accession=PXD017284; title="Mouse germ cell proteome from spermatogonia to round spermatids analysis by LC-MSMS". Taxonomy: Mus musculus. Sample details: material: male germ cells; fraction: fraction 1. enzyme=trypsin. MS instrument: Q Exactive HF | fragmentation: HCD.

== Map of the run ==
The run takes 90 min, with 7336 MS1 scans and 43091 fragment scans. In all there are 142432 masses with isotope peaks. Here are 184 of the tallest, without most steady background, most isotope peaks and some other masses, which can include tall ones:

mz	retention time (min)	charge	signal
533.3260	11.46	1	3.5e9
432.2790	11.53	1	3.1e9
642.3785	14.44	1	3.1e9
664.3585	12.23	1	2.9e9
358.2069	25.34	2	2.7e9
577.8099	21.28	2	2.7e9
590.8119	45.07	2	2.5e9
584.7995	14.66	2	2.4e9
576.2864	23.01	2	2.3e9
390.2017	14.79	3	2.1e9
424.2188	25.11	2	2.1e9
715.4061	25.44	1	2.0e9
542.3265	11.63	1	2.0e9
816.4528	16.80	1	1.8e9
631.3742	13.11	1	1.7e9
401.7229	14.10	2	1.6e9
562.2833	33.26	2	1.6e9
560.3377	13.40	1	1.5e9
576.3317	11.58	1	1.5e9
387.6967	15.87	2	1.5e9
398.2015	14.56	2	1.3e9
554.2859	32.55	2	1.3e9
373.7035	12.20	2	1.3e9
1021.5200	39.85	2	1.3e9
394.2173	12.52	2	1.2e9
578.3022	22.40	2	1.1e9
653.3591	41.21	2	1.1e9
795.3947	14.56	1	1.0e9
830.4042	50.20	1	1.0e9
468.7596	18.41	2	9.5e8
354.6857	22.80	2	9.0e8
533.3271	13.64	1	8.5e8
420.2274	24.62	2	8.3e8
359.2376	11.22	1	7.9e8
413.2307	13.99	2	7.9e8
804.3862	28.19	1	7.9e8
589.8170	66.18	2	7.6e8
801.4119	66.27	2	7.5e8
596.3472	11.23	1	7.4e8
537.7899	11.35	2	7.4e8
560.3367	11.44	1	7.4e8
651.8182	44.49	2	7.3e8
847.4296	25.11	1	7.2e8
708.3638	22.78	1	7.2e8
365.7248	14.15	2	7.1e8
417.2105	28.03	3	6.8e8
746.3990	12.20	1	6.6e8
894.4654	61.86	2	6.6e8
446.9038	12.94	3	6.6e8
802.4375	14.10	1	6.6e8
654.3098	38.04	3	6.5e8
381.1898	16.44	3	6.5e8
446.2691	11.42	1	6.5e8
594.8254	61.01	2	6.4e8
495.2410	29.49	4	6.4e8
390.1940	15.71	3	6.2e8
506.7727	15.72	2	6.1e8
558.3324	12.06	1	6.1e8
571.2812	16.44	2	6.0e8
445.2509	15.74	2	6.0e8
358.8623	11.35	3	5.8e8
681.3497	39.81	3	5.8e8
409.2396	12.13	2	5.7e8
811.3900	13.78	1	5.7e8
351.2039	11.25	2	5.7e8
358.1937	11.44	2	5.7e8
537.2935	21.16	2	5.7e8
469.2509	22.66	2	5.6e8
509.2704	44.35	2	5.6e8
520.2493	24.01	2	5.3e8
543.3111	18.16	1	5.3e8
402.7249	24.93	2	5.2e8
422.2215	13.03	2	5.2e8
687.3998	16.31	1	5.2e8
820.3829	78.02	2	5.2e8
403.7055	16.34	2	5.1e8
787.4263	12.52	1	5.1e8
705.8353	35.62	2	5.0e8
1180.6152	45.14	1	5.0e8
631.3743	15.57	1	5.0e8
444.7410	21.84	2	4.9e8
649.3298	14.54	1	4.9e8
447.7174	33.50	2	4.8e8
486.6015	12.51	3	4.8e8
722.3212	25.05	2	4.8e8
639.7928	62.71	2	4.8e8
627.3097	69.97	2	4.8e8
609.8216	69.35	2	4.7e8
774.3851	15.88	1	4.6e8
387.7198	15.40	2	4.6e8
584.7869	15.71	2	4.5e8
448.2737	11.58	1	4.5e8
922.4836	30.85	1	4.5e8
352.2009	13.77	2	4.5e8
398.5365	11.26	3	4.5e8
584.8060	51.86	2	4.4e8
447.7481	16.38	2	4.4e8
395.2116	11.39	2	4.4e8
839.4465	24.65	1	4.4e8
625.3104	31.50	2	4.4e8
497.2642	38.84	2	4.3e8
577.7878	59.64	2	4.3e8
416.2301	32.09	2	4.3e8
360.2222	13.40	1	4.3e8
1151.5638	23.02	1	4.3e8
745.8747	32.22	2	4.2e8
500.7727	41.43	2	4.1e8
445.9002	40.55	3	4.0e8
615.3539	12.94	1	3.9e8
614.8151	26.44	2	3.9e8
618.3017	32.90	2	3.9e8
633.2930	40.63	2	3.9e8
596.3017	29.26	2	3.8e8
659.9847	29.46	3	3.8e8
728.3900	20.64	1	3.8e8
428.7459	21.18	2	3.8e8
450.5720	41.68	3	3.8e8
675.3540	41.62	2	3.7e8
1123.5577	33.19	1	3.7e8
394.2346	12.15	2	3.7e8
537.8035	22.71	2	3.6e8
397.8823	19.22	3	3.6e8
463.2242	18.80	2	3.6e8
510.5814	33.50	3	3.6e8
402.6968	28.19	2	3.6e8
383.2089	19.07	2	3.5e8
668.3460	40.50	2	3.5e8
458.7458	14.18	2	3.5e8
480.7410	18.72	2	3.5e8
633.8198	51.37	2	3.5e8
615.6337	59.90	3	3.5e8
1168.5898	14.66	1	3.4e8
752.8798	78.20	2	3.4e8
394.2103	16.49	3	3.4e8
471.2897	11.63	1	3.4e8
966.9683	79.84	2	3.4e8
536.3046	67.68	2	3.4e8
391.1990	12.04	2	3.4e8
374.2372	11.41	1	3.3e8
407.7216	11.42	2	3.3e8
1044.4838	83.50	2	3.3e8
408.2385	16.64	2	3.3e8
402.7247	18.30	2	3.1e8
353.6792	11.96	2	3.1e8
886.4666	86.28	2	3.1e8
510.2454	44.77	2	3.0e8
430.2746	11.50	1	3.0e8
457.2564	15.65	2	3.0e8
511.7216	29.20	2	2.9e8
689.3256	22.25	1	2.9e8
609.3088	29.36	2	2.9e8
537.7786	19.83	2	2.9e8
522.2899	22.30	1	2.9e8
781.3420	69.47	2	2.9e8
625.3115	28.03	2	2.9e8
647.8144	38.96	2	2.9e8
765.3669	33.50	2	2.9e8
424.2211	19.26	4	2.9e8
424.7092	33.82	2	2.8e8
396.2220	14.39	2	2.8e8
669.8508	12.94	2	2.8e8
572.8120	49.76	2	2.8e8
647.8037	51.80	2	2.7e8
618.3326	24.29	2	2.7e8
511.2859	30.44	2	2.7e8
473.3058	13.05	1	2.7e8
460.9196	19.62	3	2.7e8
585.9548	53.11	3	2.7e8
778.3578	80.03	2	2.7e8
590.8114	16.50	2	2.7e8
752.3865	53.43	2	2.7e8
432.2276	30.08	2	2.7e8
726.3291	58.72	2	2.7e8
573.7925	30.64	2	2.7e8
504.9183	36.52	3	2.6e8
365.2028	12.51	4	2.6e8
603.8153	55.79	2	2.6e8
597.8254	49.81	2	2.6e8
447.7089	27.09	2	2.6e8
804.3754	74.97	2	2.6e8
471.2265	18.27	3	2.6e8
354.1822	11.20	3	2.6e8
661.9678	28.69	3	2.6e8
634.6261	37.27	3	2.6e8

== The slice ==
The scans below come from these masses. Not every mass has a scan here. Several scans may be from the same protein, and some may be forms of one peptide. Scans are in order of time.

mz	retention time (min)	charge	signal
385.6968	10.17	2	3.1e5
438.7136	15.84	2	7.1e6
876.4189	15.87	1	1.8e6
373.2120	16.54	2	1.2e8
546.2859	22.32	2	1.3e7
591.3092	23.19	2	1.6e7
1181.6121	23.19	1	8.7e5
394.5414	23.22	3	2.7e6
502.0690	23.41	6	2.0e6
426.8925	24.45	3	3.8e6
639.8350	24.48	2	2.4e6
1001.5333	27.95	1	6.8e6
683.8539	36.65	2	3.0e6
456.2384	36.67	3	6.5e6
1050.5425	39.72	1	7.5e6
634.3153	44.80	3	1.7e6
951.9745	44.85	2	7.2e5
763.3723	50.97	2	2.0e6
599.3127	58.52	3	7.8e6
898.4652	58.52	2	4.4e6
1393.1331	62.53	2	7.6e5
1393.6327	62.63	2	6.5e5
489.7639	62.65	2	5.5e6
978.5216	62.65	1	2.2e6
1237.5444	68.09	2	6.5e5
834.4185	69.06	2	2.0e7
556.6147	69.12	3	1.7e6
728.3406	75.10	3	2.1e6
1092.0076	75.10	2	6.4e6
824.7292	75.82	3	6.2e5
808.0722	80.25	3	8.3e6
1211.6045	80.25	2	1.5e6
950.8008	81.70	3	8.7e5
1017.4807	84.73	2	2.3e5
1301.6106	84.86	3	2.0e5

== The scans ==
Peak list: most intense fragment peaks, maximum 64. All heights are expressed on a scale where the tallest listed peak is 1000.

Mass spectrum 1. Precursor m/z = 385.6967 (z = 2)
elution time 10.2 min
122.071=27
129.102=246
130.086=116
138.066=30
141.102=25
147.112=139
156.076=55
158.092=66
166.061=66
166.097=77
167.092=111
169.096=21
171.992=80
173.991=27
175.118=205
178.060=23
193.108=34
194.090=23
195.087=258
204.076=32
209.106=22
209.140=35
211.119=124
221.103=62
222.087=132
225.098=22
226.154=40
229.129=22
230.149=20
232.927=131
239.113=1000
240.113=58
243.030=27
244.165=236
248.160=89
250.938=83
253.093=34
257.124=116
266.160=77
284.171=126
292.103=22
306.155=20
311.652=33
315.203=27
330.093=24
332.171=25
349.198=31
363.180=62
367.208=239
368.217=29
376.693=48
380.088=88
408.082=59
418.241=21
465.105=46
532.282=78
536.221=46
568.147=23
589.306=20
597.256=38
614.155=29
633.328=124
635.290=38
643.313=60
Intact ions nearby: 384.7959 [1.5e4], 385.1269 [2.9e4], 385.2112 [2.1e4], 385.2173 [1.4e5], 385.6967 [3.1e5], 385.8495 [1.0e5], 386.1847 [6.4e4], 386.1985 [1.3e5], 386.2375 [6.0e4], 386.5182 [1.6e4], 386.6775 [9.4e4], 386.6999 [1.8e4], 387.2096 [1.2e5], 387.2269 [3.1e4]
Assignments: {"175.118": "y1", "418.241": "y4", "532.282": "y5", "633.328": "y6", "239.113": "b2", "158.092": "y1-NH3", "229.129": "y2-NH3", "221.103": "b2-H2O", "211.119": "a2", "376.693": "prec-H2O^2", "240.113": "b2 iso1"}
Hits:
- HTNATAR, high, 99%

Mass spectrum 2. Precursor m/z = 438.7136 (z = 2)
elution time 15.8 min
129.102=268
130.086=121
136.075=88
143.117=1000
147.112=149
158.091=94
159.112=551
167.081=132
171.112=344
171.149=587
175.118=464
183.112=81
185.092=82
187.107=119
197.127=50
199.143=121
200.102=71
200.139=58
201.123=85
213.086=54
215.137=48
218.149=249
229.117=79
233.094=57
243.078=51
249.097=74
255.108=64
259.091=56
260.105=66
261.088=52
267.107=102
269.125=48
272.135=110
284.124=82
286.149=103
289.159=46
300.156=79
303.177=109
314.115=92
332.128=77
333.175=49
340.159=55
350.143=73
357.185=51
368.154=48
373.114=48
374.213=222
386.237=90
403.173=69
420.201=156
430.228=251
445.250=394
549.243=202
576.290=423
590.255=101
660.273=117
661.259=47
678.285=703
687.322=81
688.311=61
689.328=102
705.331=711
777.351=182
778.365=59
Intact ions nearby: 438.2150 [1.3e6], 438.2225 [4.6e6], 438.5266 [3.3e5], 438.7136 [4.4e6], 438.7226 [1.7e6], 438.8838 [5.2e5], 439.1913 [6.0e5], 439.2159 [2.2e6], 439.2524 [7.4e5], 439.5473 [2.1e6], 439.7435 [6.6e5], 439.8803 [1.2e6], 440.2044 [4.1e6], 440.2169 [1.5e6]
Assignments: {"175.118": "y1", "289.159": "y2", "420.201": "y3", "549.243": "y4", "678.285": "y5", "777.351": "y6", "199.143": "b2", "158.091": "y1-NH3", "272.135": "y2-NH3", "403.173": "y3-NH3", "660.273": "y5-H2O", "661.259": "y5-NH3", "171.149": "a2"}
Hits:
- VVEEMNR, high, 99%

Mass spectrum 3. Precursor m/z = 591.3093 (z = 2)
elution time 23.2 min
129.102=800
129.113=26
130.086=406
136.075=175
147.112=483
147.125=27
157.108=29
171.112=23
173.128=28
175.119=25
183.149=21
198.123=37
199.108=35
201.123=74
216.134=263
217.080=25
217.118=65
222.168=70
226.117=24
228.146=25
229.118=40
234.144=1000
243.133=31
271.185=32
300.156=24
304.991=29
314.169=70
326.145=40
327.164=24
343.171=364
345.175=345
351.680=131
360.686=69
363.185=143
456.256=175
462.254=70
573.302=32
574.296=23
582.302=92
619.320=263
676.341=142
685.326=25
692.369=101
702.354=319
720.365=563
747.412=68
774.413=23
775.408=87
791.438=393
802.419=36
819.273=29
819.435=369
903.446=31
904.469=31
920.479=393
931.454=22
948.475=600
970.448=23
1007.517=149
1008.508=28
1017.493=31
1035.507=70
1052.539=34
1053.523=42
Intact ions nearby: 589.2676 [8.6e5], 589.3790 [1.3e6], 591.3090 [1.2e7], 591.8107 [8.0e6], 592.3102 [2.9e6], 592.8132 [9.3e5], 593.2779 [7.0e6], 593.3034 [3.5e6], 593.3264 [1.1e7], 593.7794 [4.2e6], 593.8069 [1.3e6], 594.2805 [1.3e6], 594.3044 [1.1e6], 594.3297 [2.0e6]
Assignments: {"147.112": "y1", "234.144": "y2", "363.185": "y3", "462.254": "y4", "228.146": "b2", "343.171": "b3", "456.256": "b4", "619.320": "b5", "720.365": "b6", "360.686": "b6^2", "819.435": "b7", "948.475": "b8", "1035.507": "b9", "129.102": "y1-H2O", "130.086": "y1-NH3", "216.134": "y2-H2O", "217.118": "y2-NH3", "345.175": "y3-H2O", "326.145": "b3-NH3", "702.354": "b6-H2O", "351.680": "b6-H2O^2", "931.454": "b8-NH3", "1017.493": "b9-H2O", "129.113": "a1", "692.369": "a6", "791.438": "a7", "920.479": "a8", "1007.517": "a9", "582.302": "prec-H2O^2", "173.128": "TV-CO internal", "201.123": "TV internal", "217.080": "ES internal", "229.118": "DL internal", "300.156": "ADL internal", "136.075": "imm(Y)"}
Hits:
- RADLYTVESK, high, 99%

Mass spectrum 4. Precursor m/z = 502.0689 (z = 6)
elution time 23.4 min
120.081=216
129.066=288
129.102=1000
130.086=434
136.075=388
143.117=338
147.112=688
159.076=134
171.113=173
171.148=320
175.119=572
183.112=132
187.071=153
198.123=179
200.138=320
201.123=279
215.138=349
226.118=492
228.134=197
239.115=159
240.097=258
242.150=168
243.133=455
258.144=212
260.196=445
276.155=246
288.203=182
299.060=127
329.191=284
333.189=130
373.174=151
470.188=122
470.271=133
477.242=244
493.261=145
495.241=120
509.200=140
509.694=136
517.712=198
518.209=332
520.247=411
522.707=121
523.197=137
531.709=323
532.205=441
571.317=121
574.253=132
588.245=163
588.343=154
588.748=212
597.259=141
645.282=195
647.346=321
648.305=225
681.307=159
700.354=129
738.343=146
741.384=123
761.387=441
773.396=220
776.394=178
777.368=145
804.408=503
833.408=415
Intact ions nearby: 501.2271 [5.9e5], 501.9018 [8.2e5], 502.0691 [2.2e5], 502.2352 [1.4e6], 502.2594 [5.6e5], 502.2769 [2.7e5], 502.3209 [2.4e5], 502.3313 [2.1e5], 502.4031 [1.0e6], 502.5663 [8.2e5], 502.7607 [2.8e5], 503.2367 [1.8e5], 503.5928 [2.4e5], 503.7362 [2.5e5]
Assignments: {"147.112": "y1", "260.196": "y2", "741.384": "y6", "738.343": "y12^2", "597.259": "b10^2", "129.102": "y1-H2O", "130.086": "y1-NH3", "495.241": "y8-NH3^2", "681.307": "y11-NH3^2", "239.115": "b2-H2O", "240.097": "b2-NH3", "531.709": "b9-H2O^2", "532.205": "b9-NH3^2", "588.245": "b10-H2O^2", "588.748": "b10-NH3^2", "645.282": "b11-NH3^2", "470.188": "PQED internal"}
Hits:
- QQSNTC[Carbamidomethyl]HSHLLPQPQEDQHQDTHLK with an M+1 precursor, low, 60%
- anything else, low, 40%

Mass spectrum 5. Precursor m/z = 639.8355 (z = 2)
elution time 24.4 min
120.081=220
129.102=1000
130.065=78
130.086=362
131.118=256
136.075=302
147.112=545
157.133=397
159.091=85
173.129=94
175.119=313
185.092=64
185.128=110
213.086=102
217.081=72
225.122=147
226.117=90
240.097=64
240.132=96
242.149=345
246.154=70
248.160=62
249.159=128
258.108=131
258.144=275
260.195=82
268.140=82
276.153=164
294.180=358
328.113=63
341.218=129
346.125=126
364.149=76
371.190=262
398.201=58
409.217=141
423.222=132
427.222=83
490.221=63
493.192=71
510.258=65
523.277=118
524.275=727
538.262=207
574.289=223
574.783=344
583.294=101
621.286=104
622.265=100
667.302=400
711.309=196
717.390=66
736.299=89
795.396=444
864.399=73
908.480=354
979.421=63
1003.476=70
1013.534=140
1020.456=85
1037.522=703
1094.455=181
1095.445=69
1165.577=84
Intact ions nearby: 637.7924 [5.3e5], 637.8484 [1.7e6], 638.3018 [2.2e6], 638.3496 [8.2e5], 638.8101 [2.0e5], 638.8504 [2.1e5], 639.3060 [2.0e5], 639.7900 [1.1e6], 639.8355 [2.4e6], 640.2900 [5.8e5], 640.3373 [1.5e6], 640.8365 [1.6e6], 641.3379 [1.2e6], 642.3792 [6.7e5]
Assignments: {"175.119": "y1", "246.154": "y2", "409.217": "y3", "538.262": "y4", "667.302": "y5", "795.396": "y6", "398.201": "y6^2", "908.480": "y7", "1037.522": "y8", "1165.577": "y9", "583.294": "y9^2", "242.149": "b2", "371.190": "b3", "510.258": "y8-H2O^2", "574.289": "y9-H2O^2", "574.783": "y9-NH3^2", "225.122": "b2-NH3", "364.149": "EYA internal", "493.192": "EEYA internal", "136.075": "imm(Y)"}
Hits:
- IQELKEEYAR, high, 99%

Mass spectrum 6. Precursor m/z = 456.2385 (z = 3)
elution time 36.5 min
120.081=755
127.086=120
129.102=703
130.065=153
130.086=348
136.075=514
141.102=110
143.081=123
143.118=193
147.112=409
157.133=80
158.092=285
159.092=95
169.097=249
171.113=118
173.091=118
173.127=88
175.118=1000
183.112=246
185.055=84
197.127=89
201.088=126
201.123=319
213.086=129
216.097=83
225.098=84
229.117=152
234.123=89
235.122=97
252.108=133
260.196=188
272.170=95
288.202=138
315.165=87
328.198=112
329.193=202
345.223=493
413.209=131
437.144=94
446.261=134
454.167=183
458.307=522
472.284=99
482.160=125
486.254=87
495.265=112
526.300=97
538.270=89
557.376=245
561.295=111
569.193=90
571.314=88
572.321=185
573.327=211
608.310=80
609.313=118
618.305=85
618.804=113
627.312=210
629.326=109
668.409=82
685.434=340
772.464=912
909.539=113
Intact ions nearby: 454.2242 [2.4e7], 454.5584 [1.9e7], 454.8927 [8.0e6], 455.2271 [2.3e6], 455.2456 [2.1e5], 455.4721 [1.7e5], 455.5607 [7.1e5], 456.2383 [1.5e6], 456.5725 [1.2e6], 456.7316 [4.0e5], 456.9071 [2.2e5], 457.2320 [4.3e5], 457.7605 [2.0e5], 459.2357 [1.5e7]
Assignments: {"175.118": "y1", "288.202": "y2", "345.223": "y3", "458.307": "y4", "557.376": "y5", "685.434": "y6", "772.464": "y7", "627.312": "y11^2", "229.117": "b2", "158.092": "y1-NH3", "328.198": "y3-NH3", "668.409": "y6-NH3", "446.261": "y8-H2O^2", "618.305": "y11-H2O^2", "618.804": "y11-NH3^2", "201.123": "a2", "143.118": "LG-CO internal", "171.113": "LG internal", "216.097": "SQ internal", "225.098": "HS internal", "252.108": "NH internal", "315.165": "SQV internal", "454.167": "DNHS internal", "482.160": "DDNH internal"}
Hits:
- LDDNHSQVLGLR, high, 99%

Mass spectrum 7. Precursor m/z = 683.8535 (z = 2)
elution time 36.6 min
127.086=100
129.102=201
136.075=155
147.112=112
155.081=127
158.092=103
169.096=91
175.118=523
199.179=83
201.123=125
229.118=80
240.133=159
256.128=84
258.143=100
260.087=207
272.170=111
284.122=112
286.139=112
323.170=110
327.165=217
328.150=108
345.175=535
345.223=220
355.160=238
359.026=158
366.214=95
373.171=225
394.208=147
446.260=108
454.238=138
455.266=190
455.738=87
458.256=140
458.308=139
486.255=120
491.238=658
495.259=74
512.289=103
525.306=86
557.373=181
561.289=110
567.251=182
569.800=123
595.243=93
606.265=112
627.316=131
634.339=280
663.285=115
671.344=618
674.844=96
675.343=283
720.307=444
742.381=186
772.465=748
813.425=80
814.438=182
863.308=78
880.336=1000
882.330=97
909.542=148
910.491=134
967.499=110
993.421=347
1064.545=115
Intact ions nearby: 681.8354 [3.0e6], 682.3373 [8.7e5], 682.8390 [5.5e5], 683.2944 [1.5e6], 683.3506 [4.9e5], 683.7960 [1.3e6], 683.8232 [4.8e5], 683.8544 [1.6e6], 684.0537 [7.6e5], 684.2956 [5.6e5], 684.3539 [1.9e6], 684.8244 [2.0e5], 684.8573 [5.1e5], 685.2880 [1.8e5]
The same neutral mass as scan 6, in a different charge state and at about the same time. Shared peaks include scan 6's b2, y1, y3, y4, y5, y7 and y11^2.
Assignments: {"175.118": "y1", "345.223": "y3", "458.308": "y4", "557.373": "y5", "772.465": "y7", "455.266": "y8^2", "512.289": "y9^2", "569.800": "y10^2", "627.316": "y11^2", "229.118": "b2", "595.243": "b5", "158.092": "y1-NH3", "446.260": "y8-H2O^2", "561.289": "y10-NH3^2", "201.123": "a2", "567.251": "a5", "674.844": "prec-H2O^2", "675.343": "prec-NH3^2"}
Hits:
- LDDNHSQVLGLR, high, 99%

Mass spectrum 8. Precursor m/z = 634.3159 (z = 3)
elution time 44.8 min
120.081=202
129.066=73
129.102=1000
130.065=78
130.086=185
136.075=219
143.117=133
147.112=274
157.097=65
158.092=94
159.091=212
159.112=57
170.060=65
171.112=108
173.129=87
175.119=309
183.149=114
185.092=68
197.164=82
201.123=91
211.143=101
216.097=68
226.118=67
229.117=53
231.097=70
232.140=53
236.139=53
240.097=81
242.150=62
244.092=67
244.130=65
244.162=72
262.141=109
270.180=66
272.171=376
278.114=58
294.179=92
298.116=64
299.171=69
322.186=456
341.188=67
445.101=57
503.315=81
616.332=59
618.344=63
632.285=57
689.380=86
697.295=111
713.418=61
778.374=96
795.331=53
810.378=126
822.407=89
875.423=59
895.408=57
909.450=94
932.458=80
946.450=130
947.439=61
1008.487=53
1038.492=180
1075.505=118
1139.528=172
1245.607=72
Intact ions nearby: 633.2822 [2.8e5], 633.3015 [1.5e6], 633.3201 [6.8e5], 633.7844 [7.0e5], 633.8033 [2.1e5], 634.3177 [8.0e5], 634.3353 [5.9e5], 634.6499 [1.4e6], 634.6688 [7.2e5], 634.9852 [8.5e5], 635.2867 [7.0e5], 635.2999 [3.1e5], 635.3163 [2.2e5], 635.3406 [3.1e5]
Assignments: {"147.112": "y1", "262.141": "y2", "503.315": "y4", "618.344": "y5", "689.380": "y6", "932.458": "y8", "157.097": "b2", "270.180": "b3", "130.086": "y1-NH3", "244.130": "y2-H2O", "129.102": "a2", "299.171": "GLQ internal", "159.091": "imm(W)"}
Hits:
- VGLQWQQENEADLKDK, high, 99%
Likely also present: KILDSVGIEADDDRLNK, 3+, precursor 634.33. Ions: b7 713.418, y7 875.423, y8 946.450, y9 1075.505, y11 1245.607

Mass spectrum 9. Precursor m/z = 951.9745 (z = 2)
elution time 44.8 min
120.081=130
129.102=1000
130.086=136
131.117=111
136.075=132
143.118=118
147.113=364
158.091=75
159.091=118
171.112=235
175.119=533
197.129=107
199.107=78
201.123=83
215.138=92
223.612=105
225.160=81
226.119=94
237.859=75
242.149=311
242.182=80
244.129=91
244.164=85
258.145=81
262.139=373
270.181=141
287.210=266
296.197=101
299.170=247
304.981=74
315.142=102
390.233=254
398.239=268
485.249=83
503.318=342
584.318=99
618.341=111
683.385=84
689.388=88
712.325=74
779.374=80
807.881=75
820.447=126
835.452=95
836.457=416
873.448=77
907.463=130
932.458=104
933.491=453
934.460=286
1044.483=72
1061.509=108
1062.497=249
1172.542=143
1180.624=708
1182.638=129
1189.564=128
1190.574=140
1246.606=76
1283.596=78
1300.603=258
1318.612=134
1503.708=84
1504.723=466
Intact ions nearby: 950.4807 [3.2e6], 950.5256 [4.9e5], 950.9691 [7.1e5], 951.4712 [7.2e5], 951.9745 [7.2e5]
Assignments: {"147.113": "y1", "262.139": "y2", "390.233": "y3", "503.318": "y4", "618.341": "y5", "689.388": "y6", "932.458": "y8", "1061.509": "y9", "1189.564": "y10", "1503.708": "y12", "270.181": "b3", "398.239": "b4", "584.318": "b5", "1283.596": "b11", "130.086": "y1-NH3", "244.129": "y2-H2O", "1044.483": "y9-NH3", "1172.542": "y10-NH3", "1300.603": "y11-NH3", "129.102": "a2", "242.182": "a3", "299.170": "GLQ internal", "485.249": "GLQW internal", "159.091": "imm(W)", "1190.574": "y10 iso1", "1504.723": "y12 iso1"}
Hits:
- VGLQWQQENEADLKDK with an M+2 precursor, high, 99%

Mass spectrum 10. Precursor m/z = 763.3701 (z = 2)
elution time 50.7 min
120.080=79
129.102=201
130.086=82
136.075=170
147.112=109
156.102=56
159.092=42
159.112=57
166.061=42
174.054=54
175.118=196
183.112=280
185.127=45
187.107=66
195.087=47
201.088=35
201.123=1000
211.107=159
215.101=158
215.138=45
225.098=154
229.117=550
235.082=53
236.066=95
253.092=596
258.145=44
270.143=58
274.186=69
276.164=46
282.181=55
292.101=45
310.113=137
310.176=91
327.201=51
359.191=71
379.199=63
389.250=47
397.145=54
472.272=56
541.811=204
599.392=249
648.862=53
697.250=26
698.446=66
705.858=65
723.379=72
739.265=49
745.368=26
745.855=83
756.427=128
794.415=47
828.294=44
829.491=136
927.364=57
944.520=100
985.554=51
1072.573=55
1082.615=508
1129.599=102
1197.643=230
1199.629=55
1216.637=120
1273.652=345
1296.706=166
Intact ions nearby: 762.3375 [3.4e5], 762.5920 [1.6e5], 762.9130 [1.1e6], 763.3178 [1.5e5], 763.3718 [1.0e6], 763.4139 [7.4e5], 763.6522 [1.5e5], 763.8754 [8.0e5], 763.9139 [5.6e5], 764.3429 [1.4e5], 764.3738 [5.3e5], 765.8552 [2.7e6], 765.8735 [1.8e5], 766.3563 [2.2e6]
Assignments: {"175.118": "y1", "276.164": "y2", "389.250": "y3", "599.392": "y5", "698.446": "y6", "829.491": "y7", "944.520": "y8", "1072.573": "y9", "1129.599": "y10", "1216.637": "y11", "1273.652": "y12", "705.858": "y13^2", "253.092": "b2", "310.113": "b3", "397.145": "b4", "697.250": "b7", "828.294": "b8", "927.364": "b9", "235.082": "b2-H2O", "292.101": "b3-H2O", "225.098": "a2"}
Hits:
- DHGSGQDMVPILTR, high, 99%

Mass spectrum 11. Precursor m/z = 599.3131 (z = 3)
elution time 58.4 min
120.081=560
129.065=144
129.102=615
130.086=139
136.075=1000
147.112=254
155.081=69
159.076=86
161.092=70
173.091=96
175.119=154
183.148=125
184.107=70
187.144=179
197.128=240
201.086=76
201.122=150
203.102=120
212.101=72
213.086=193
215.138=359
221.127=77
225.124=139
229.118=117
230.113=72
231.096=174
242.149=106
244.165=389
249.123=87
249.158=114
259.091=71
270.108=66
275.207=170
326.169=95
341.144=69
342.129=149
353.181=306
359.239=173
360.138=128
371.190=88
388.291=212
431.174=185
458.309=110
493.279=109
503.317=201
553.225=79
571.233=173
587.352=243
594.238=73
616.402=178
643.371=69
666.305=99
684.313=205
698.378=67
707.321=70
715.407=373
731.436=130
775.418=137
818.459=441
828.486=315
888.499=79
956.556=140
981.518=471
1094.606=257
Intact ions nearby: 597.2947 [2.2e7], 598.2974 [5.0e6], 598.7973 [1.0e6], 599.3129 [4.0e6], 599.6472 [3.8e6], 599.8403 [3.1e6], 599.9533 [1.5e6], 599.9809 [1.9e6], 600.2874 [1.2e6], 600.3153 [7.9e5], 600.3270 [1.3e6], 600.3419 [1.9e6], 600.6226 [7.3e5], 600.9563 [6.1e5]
Assignments: {"147.112": "y1", "275.207": "y2", "388.291": "y3", "503.317": "y4", "616.402": "y5", "818.459": "y7", "981.518": "y8", "1094.606": "y9", "129.065": "b2", "230.113": "b3", "129.102": "y1-H2O", "130.086": "y1-NH3", "212.101": "b3-H2O", "341.144": "b4-H2O", "571.233": "b6-H2O", "684.313": "b7-H2O", "342.129": "TEE-H2O internal", "360.138": "TEE internal", "431.174": "SDID internal", "136.075": "imm(Y)"}
Hits:
- AGTEETILYSDIDLKK, high, 99%
Likely also present: ELQLQEVALR, 2+, precursor 599.84. Ions: y1 175.119, y3 359.239, b3 371.190, y4 458.309, y5 587.352, y6 715.407, y7 828.486

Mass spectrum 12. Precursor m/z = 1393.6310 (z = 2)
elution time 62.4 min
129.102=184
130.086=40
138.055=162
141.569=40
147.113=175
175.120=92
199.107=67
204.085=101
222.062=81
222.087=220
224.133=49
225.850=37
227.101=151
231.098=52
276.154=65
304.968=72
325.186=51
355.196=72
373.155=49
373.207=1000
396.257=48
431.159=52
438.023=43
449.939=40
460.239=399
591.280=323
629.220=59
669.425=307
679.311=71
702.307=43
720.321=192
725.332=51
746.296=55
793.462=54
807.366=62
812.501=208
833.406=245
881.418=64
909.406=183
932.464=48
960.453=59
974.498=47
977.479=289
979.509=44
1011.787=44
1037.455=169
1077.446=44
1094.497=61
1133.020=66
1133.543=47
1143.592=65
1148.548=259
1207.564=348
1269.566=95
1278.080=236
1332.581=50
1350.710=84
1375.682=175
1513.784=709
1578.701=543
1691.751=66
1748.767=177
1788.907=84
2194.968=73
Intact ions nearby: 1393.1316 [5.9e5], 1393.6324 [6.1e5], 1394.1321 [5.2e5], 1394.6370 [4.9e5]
Assignments: {"147.113": "y1", "276.154": "y2", "373.207": "y3", "460.239": "y4", "591.280": "y5", "720.321": "y6", "833.406": "y7", "932.464": "y8", "1148.548": "y10", "1578.701": "y14", "1278.080": "y24^2", "231.098": "b2", "909.406": "b9", "1037.455": "b10", "1094.497": "b11", "1207.564": "b12", "2194.968": "b21", "129.102": "y1-H2O", "130.086": "y1-NH3", "355.196": "y3-H2O", "702.307": "y6-H2O", "1269.566": "y24-NH3^2", "1077.446": "b11-NH3", "199.107": "EP-CO internal", "227.101": "EP internal", "431.159": "PSMD internal"}
Hits:
- TEPGTATNHQGLPSMDSEVLEMSPEK with an M+1 precursor, high, 99%

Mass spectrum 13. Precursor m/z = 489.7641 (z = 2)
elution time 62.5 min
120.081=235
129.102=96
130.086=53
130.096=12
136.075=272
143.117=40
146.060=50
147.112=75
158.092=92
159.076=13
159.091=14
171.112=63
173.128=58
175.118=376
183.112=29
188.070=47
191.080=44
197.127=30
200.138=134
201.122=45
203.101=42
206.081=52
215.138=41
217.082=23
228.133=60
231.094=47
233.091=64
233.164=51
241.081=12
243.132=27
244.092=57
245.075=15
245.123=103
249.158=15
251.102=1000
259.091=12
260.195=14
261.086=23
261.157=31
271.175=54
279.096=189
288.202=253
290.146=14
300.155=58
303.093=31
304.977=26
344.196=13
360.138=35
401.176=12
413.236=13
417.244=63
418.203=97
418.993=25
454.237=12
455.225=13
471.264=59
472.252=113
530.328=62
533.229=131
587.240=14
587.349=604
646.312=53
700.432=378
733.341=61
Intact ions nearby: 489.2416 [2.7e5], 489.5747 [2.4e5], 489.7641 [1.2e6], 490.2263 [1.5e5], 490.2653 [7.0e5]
Assignments: {"175.118": "y1", "288.202": "y2", "417.244": "y3", "530.328": "y4", "587.349": "y5", "700.432": "y6", "279.096": "b2", "158.092": "y1-NH3", "271.175": "y2-NH3", "261.086": "b2-H2O", "251.102": "a2", "143.117": "LG-CO internal", "171.112": "LG internal", "215.138": "LE-CO internal", "243.132": "LE internal", "300.155": "GLE internal", "413.236": "LGLE internal", "136.075": "imm(Y)"}
Hits:
- DYLGLEIR, high, 99%

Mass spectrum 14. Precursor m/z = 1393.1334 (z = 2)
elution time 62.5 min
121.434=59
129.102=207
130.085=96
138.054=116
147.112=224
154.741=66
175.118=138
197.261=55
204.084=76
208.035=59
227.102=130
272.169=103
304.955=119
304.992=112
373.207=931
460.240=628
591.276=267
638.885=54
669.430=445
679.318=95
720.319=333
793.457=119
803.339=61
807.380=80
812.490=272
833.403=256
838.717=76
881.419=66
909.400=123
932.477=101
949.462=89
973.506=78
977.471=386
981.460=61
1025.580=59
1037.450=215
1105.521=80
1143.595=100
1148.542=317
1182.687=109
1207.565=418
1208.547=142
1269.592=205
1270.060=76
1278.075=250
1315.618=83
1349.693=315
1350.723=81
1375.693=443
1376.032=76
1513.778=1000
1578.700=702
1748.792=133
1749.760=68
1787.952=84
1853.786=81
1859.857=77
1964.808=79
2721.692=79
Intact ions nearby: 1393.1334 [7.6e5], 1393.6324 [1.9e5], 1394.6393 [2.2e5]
Assignments: {"147.112": "y1", "373.207": "y3", "460.240": "y4", "591.276": "y5", "720.319": "y6", "833.403": "y7", "932.477": "y8", "1148.542": "y10", "1578.700": "y14", "1748.792": "y16", "1278.075": "y24^2", "909.400": "b9", "1037.450": "b10", "1207.565": "b12", "1853.786": "b18", "129.102": "y1-H2O", "130.085": "y1-NH3", "1859.857": "y17-NH3", "227.102": "EP internal"}
Hits:
- TEPGTATNHQGLPSMDSEVLEMSPEK, fairly high, 90%

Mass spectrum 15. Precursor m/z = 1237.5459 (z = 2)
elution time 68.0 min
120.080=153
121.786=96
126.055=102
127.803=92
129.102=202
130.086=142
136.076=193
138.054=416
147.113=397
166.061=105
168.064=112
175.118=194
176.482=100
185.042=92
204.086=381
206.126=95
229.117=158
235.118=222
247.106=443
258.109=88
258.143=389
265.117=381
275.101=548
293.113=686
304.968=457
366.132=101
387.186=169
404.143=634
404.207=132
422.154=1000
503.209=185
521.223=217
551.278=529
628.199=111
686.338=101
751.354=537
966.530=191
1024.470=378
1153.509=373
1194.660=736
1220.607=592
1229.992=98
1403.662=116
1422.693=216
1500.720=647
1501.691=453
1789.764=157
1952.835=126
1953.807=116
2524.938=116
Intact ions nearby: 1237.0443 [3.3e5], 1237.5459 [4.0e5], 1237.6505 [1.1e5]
Assignments: {"147.113": "y1", "404.207": "y3", "551.278": "y4", "751.354": "y6", "1024.470": "y8", "1153.509": "y9", "1403.662": "y11", "1500.720": "y12", "1789.764": "y15", "1952.835": "y16", "293.113": "b2", "422.154": "b3", "521.223": "b4", "129.102": "y1-H2O", "130.086": "y1-NH3", "258.143": "y2-H2O", "387.186": "y3-NH3", "275.101": "b2-H2O", "404.143": "b3-H2O", "503.209": "b4-H2O", "265.117": "a2", "229.117": "EV internal", "235.118": "PH internal", "258.109": "QE internal", "120.080": "imm(F)", "136.076": "imm(Y)"}
Hits:
- EYEVYDSSPHLEC[Carbamidomethyl]LAEFQEK with an M+1 precursor, high, 99%

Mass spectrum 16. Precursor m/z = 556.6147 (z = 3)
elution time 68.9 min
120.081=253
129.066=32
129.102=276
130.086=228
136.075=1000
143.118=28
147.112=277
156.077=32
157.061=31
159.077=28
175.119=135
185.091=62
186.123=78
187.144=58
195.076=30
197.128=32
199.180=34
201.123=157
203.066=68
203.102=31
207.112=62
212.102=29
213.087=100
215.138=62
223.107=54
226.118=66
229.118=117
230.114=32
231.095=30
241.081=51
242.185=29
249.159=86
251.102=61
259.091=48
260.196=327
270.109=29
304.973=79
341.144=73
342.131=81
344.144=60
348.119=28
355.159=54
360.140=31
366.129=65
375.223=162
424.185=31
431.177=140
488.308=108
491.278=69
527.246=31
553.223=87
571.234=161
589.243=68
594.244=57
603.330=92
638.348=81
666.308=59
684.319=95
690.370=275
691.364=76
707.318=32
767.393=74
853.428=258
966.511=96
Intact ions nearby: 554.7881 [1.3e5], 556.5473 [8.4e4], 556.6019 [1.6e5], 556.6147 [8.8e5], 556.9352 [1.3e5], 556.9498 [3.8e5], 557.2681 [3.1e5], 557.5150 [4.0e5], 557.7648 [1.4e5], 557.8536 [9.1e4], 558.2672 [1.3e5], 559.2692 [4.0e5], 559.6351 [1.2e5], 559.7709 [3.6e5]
Against scan 11, this peptide measures about 128.10 Da lighter. Shared peaks include that scan's b2, b3 and y1. Moved by the same mass: that scan's y3 to 260.196 (y2 here), y4 to 375.223 (y3 here), y5 to 488.308 (y4 here), y7 to 690.370 (y6 here), y8 to 853.428 (y7 here).
Assignments: {"147.112": "y1", "260.196": "y2", "375.223": "y3", "488.308": "y4", "603.330": "y5", "690.370": "y6", "853.428": "y7", "966.511": "y8", "129.066": "b2", "230.114": "b3", "589.243": "b6", "129.102": "y1-H2O", "130.086": "y1-NH3", "242.185": "y2-H2O", "212.102": "b3-H2O", "341.144": "b4-H2O", "571.234": "b6-H2O", "684.319": "b7-H2O", "159.077": "GT internal", "187.144": "TI-CO internal", "197.128": "TI-H2O internal", "201.123": "DI-CO internal", "203.066": "SD internal", "203.102": "TE-CO internal", "213.087": "TE-H2O internal", "215.138": "TI internal", "223.107": "YS-CO internal", "229.118": "DI internal", "231.095": "TE internal", "241.081": "EE-H2O internal", "251.102": "YS internal", "259.091": "EE internal", "342.131": "TEE-H2O internal", "344.144": "DID internal", "348.119": "YSD-H2O internal", "360.140": "TEE internal", "366.129": "YSD internal", "431.177": "SDID internal", "136.075": "imm(Y)"}
Hits:
- AGTEETILYSDIDLK, high, 99%

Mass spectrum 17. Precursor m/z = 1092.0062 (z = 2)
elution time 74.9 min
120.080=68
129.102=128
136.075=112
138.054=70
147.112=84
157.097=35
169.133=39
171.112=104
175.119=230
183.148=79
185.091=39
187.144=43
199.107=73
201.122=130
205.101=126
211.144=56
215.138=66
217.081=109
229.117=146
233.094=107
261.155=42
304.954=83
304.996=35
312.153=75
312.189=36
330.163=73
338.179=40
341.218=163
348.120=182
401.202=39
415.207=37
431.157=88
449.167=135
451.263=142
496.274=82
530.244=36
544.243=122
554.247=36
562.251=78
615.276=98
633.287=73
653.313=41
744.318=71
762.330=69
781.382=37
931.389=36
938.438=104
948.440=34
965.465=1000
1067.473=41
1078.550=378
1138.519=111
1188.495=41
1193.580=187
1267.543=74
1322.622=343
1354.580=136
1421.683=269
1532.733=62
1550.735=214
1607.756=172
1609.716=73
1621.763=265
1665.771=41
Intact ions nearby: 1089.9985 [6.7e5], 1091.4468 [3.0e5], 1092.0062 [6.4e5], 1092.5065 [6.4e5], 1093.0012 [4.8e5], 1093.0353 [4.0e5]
Assignments: {"175.119": "y1", "338.179": "y2", "451.263": "y3", "781.382": "y6", "965.465": "y8", "1078.550": "y9", "1193.580": "y10", "1322.622": "y11", "1421.683": "y12", "1550.735": "y13", "1621.763": "y14", "233.094": "b2", "348.120": "b3", "449.167": "b4", "562.251": "b5", "633.287": "b6", "762.330": "b7", "948.440": "y8-NH3", "1532.733": "y13-H2O", "431.157": "b4-H2O", "544.243": "b5-H2O", "615.276": "b6-H2O", "744.318": "b7-H2O", "205.101": "a2", "157.097": "PS-CO internal", "183.148": "IP-CO internal", "185.091": "PS internal", "187.144": "TL-CO internal", "201.122": "EV-CO internal", "211.144": "IP internal", "215.138": "TL internal", "217.081": "DT internal", "229.117": "EV internal", "312.153": "DTL-H2O internal", "330.163": "DTL internal", "401.202": "DTLA internal", "136.075": "imm(Y)"}
Hits:
- TMDTLAEVEDIPSSQDLYR, high, 99%

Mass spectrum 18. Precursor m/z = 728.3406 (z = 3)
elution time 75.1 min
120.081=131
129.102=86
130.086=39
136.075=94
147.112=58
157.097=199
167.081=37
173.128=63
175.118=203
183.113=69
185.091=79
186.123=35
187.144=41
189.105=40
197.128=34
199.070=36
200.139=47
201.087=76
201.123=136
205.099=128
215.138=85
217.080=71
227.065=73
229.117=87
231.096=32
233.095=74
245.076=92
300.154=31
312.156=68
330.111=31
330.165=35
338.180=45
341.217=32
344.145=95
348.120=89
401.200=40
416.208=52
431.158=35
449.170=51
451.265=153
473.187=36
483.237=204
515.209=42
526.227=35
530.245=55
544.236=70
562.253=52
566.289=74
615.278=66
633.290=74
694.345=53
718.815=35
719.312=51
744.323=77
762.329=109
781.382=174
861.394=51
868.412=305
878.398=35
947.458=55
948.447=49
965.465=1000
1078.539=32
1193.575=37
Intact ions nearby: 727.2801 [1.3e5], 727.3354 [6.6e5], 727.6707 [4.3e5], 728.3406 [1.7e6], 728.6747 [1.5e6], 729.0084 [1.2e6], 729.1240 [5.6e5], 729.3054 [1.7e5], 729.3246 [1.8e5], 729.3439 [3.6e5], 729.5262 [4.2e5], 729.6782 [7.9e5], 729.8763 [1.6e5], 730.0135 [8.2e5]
The same neutral mass as scan 17, in a different charge state and at about the same time. Shared peaks include scan 17's b7, y1, y2, y3, y6, y8, y9 and y10.
Assignments: {"175.118": "y1", "338.180": "y2", "451.265": "y3", "566.289": "y4", "694.345": "y5", "781.382": "y6", "868.412": "y7", "965.465": "y8", "483.237": "y8^2", "1078.539": "y9", "1193.575": "y10", "233.095": "b2", "348.120": "b3", "449.170": "b4", "562.253": "b5", "633.290": "b6", "762.329": "b7", "861.394": "b8", "947.458": "y8-H2O", "948.447": "y8-NH3", "330.111": "b3-H2O", "431.158": "b4-H2O", "544.236": "b5-H2O", "615.278": "b6-H2O", "744.323": "b7-H2O", "205.099": "a2", "157.097": "PS-CO internal", "167.081": "PS-H2O internal", "185.091": "PS internal", "187.144": "TL-CO internal", "197.128": "TL-H2O internal", "199.070": "DT-H2O internal", "201.087": "AE internal", "201.123": "EV-CO internal", "215.138": "TL internal", "217.080": "DT internal", "227.065": "ED-H2O internal", "229.117": "EV internal", "245.076": "ED internal", "300.154": "AEV internal", "312.156": "DTL-H2O internal", "330.165": "DTL internal", "344.145": "VED internal", "401.200": "DTLA internal", "473.187": "EVED internal", "515.209": "PSSQD internal", "136.075": "imm(Y)"}
Hits:
- TMDTLAEVEDIPSSQDLYR, high, 99%

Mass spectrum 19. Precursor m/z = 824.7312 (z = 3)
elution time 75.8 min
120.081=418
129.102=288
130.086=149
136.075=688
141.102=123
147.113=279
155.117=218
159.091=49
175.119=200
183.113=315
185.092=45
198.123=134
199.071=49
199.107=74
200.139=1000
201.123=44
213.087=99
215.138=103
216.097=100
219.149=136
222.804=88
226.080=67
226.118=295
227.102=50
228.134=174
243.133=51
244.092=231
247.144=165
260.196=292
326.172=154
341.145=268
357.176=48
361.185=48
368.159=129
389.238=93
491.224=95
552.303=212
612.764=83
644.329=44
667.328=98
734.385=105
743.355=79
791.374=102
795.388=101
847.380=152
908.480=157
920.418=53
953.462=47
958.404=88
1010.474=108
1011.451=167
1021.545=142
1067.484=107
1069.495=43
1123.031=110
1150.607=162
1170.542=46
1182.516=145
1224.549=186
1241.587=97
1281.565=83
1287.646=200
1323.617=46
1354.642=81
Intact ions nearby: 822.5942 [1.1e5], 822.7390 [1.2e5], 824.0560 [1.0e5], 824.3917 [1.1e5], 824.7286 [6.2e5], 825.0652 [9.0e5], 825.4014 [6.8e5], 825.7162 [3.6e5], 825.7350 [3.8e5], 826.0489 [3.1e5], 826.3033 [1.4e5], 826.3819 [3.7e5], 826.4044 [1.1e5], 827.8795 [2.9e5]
Assignments: {"147.113": "y1", "260.196": "y2", "389.238": "y3", "552.303": "y4", "667.328": "y5", "795.388": "y6", "908.480": "y7", "1021.545": "y8", "1150.607": "y9", "1287.646": "y10", "644.329": "y10^2", "1010.474": "y17^2", "1123.031": "y19^2", "228.134": "b2", "129.102": "y1-H2O", "130.086": "y1-NH3", "200.139": "a2", "198.123": "PQ-CO internal", "215.138": "EL-CO internal", "216.097": "SQ internal", "226.118": "PQ internal", "243.133": "EL internal", "244.092": "QD internal", "341.145": "PQD internal", "357.176": "QEV internal", "136.075": "imm(Y)"}
Hits:
- NLPQDSSSQEVHELLQDYELK, high, 99%

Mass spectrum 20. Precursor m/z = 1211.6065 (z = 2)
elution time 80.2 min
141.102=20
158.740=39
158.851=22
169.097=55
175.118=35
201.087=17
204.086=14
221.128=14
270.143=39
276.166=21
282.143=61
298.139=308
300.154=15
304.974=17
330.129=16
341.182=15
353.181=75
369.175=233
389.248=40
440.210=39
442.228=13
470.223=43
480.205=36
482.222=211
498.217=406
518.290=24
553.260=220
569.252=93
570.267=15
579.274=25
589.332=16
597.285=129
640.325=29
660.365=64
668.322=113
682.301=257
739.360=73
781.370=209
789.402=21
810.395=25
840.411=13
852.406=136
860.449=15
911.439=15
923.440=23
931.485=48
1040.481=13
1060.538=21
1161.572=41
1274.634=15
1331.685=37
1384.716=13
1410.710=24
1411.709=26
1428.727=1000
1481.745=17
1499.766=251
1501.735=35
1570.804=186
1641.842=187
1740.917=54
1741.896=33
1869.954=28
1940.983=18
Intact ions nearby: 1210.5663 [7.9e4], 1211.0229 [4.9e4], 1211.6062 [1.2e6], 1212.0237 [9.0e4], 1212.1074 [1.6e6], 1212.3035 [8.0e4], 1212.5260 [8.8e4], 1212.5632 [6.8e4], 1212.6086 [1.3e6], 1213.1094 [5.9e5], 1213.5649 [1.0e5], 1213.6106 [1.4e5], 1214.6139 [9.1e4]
Assignments: {"175.118": "y1", "276.166": "y2", "389.248": "y3", "518.290": "y4", "589.332": "y5", "660.365": "y6", "789.402": "y7", "860.449": "y8", "931.485": "y9", "1161.572": "y11", "1331.685": "y13", "1428.727": "y14", "1499.766": "y15", "1570.804": "y16", "1641.842": "y17", "1740.917": "y18", "1869.954": "y19", "1940.983": "y20", "282.143": "b3", "353.181": "b4", "482.222": "b5", "553.260": "b6", "682.301": "b7", "781.370": "b8", "852.406": "b9", "923.440": "b10", "1410.710": "y14-H2O", "1411.709": "y14-NH3", "1481.745": "y15-H2O", "141.102": "AP-CO internal", "169.097": "AP internal", "201.087": "AE internal", "298.139": "PAE internal", "300.154": "AEV internal", "330.129": "EAE internal", "369.175": "APAE internal", "498.217": "PAEAE internal", "597.285": "PAEAEV internal"}
Hits:
- [Acetyl]-AAPAEAEVAAAPGLTEAAEAAELTR, high, 99%

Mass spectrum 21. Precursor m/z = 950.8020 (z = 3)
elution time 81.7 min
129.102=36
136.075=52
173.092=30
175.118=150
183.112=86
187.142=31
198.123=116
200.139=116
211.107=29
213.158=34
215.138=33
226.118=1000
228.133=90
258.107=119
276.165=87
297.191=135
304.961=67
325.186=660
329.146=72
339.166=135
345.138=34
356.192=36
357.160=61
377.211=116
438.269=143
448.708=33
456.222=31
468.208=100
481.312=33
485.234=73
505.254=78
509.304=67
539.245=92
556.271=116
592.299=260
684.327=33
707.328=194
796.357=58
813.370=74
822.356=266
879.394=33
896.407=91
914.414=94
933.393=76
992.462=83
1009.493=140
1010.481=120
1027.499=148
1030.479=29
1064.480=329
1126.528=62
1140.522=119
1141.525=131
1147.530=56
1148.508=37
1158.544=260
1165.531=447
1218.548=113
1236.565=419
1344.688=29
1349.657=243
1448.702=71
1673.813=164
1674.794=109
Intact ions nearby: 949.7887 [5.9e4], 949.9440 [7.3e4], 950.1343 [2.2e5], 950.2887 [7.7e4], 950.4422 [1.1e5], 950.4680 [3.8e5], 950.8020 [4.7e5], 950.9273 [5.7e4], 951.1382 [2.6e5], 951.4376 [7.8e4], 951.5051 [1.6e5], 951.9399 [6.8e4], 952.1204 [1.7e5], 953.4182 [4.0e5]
Assignments: {"175.118": "y1", "276.165": "y2", "377.211": "y3", "592.299": "y5", "707.328": "y6", "822.356": "y7", "1064.480": "y9", "1165.531": "y10", "1236.565": "y11", "1349.657": "y12", "1448.702": "y13", "228.133": "b2", "356.192": "b3", "485.234": "b4", "556.271": "b5", "684.327": "b6", "813.370": "b7", "914.414": "b8", "1027.499": "b9", "1158.544": "b10", "933.393": "y8-H2O", "1147.530": "y10-H2O", "1148.508": "y10-NH3", "1218.548": "y11-H2O", "211.107": "b2-NH3", "339.166": "b3-NH3", "468.208": "b4-NH3", "539.245": "b5-NH3", "896.407": "b8-H2O", "1009.493": "b9-H2O", "1010.481": "b9-NH3", "1140.522": "b10-H2O", "1141.525": "b10-NH3", "200.139": "a2", "173.092": "AT internal", "187.142": "TL-CO internal", "213.158": "VL internal", "215.138": "TL internal", "258.107": "QE internal", "329.146": "QEA internal"}
Hits:
- QVQEAQETLMP[Oxidation]QVLATLEDDSQTTR with an M+3 precursor, medium, 65%
- QVQEAQETLM[Oxidation]PQVLATLEDDSQTTR with an M+3 precursor, very low, 25%

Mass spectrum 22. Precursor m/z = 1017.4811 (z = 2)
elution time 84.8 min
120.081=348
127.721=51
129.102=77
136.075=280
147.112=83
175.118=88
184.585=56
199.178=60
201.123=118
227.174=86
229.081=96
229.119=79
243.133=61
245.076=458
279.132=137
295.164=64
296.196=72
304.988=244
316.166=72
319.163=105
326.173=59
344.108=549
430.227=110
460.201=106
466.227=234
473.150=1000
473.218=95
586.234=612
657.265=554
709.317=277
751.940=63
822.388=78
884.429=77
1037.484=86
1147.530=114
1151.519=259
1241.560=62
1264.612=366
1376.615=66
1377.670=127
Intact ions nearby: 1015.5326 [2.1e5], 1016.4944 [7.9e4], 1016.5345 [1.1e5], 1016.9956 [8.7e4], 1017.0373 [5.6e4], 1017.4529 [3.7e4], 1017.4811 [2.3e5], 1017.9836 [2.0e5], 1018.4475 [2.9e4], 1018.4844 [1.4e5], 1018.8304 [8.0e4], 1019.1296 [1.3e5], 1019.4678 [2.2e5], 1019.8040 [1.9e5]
Assignments: {"147.112": "y1", "319.163": "y3", "466.227": "y4", "709.317": "y6", "822.388": "y7", "1037.484": "y9", "1151.519": "y10", "1264.612": "y11", "229.081": "b2", "344.108": "b3", "473.150": "b4", "586.234": "b5", "657.265": "b6", "129.102": "y1-H2O", "199.178": "LL-CO internal", "201.123": "SI internal", "227.174": "LL internal", "243.133": "EL internal", "245.076": "ED internal", "120.081": "imm(F)"}
Hits:
- [Acetyl]-GEDELALLNQSINEFGDK, high, 99%

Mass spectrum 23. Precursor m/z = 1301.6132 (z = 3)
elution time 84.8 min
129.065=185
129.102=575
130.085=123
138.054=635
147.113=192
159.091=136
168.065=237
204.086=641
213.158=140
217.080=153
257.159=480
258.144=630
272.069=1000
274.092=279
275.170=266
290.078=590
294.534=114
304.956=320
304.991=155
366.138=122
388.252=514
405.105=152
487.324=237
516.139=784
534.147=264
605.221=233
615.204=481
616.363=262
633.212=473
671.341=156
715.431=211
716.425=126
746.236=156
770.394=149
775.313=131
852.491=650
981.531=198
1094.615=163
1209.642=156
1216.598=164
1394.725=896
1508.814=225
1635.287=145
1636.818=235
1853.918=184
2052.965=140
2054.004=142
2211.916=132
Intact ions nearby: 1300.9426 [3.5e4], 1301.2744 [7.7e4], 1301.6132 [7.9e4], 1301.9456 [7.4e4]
Assignments: no ion series assigned
Hits: no reliable match

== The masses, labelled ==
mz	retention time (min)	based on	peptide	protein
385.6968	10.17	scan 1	HTNATAR	Arpc2
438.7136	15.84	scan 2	VVEEMNR	Dpep3
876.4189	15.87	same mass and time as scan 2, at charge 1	VVEEMNR	Dpep3
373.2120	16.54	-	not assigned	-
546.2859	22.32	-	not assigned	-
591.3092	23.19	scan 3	RADLYTVESK	Nit2
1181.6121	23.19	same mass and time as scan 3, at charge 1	RADLYTVESK	Nit2
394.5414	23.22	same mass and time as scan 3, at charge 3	RADLYTVESK	Nit2
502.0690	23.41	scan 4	QQSNTC[Carbamidomethyl]HSHLLPQPQEDQHQDTHLK with an M+1 precursor (uncertain)	Dpep3, if the peptide is right
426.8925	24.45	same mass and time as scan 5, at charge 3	IQELKEEYAR	Spc25
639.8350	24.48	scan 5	IQELKEEYAR	Spc25
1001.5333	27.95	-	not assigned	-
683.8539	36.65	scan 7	LDDNHSQVLGLR	Spc25
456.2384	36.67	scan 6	LDDNHSQVLGLR	Spc25
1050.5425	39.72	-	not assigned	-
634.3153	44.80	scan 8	VGLQWQQENEADLKDK	Dnaaf5
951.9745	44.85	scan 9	VGLQWQQENEADLKDK with an M+2 precursor	Dnaaf5
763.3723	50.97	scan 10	DHGSGQDMVPILTR	Dcaf1
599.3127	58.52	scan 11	AGTEETILYSDIDLKK	Nit2
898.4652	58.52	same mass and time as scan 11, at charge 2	AGTEETILYSDIDLKK	Nit2
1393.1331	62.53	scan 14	TEPGTATNHQGLPSMDSEVLEMSPEK	Ubxn7
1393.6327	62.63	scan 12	TEPGTATNHQGLPSMDSEVLEMSPEK with an M+1 precursor	Ubxn7
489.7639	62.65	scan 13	DYLGLEIR	Spc25
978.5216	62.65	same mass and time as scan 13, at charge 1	DYLGLEIR	Spc25
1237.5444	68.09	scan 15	EYEVYDSSPHLEC[Carbamidomethyl]LAEFQEK with an M+1 precursor	Spc25
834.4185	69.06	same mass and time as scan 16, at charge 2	AGTEETILYSDIDLK	Nit2
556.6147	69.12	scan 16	AGTEETILYSDIDLK	Nit2
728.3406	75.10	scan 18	TMDTLAEVEDIPSSQDLYR	Dnaaf5
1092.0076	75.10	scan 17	TMDTLAEVEDIPSSQDLYR	Dnaaf5
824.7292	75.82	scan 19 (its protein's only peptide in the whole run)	NLPQDSSSQEVHELLQDYELK	Raver2 (rests on one peptide)
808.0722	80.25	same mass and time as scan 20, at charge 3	[Acetyl]-AAPAEAEVAAAPGLTEAAEAAELTR	Dnaaf5
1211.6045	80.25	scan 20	[Acetyl]-AAPAEAEVAAAPGLTEAAEAAELTR	Dnaaf5
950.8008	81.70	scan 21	QVQEAQETLMP[Oxidation]QVLATLEDDSQTTR with an M+3 precursor (site uncertain)	Dnaaf5
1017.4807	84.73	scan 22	[Acetyl]-GEDELALLNQSINEFGDK	Spc25
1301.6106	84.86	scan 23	not assigned	-

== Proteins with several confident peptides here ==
- Scans 3, 11 and 16: 3 peptides of Omega-amidase NIT2 (Nit2, Q9JHW2). These scans cover residues 235-250 and 265-274 of its 276 residues.
- Scans 5, 6, 7, 13, 15 and 22: 5 peptides of Kinetochore protein Spc25 (Spc25, Q3UA16). These scans cover residues 2-19, 24-35, 105-114, 142-149 and 183-202 of its 226 residues.
- Scans 8, 9, 17, 18, 20 and 21: 4 peptides of Dynein axonemal assembly factor 5 (Dnaaf5, B9EJR8). These scans cover residues 2-26, 310-325, 540-558 and 692-716 of its 853 residues.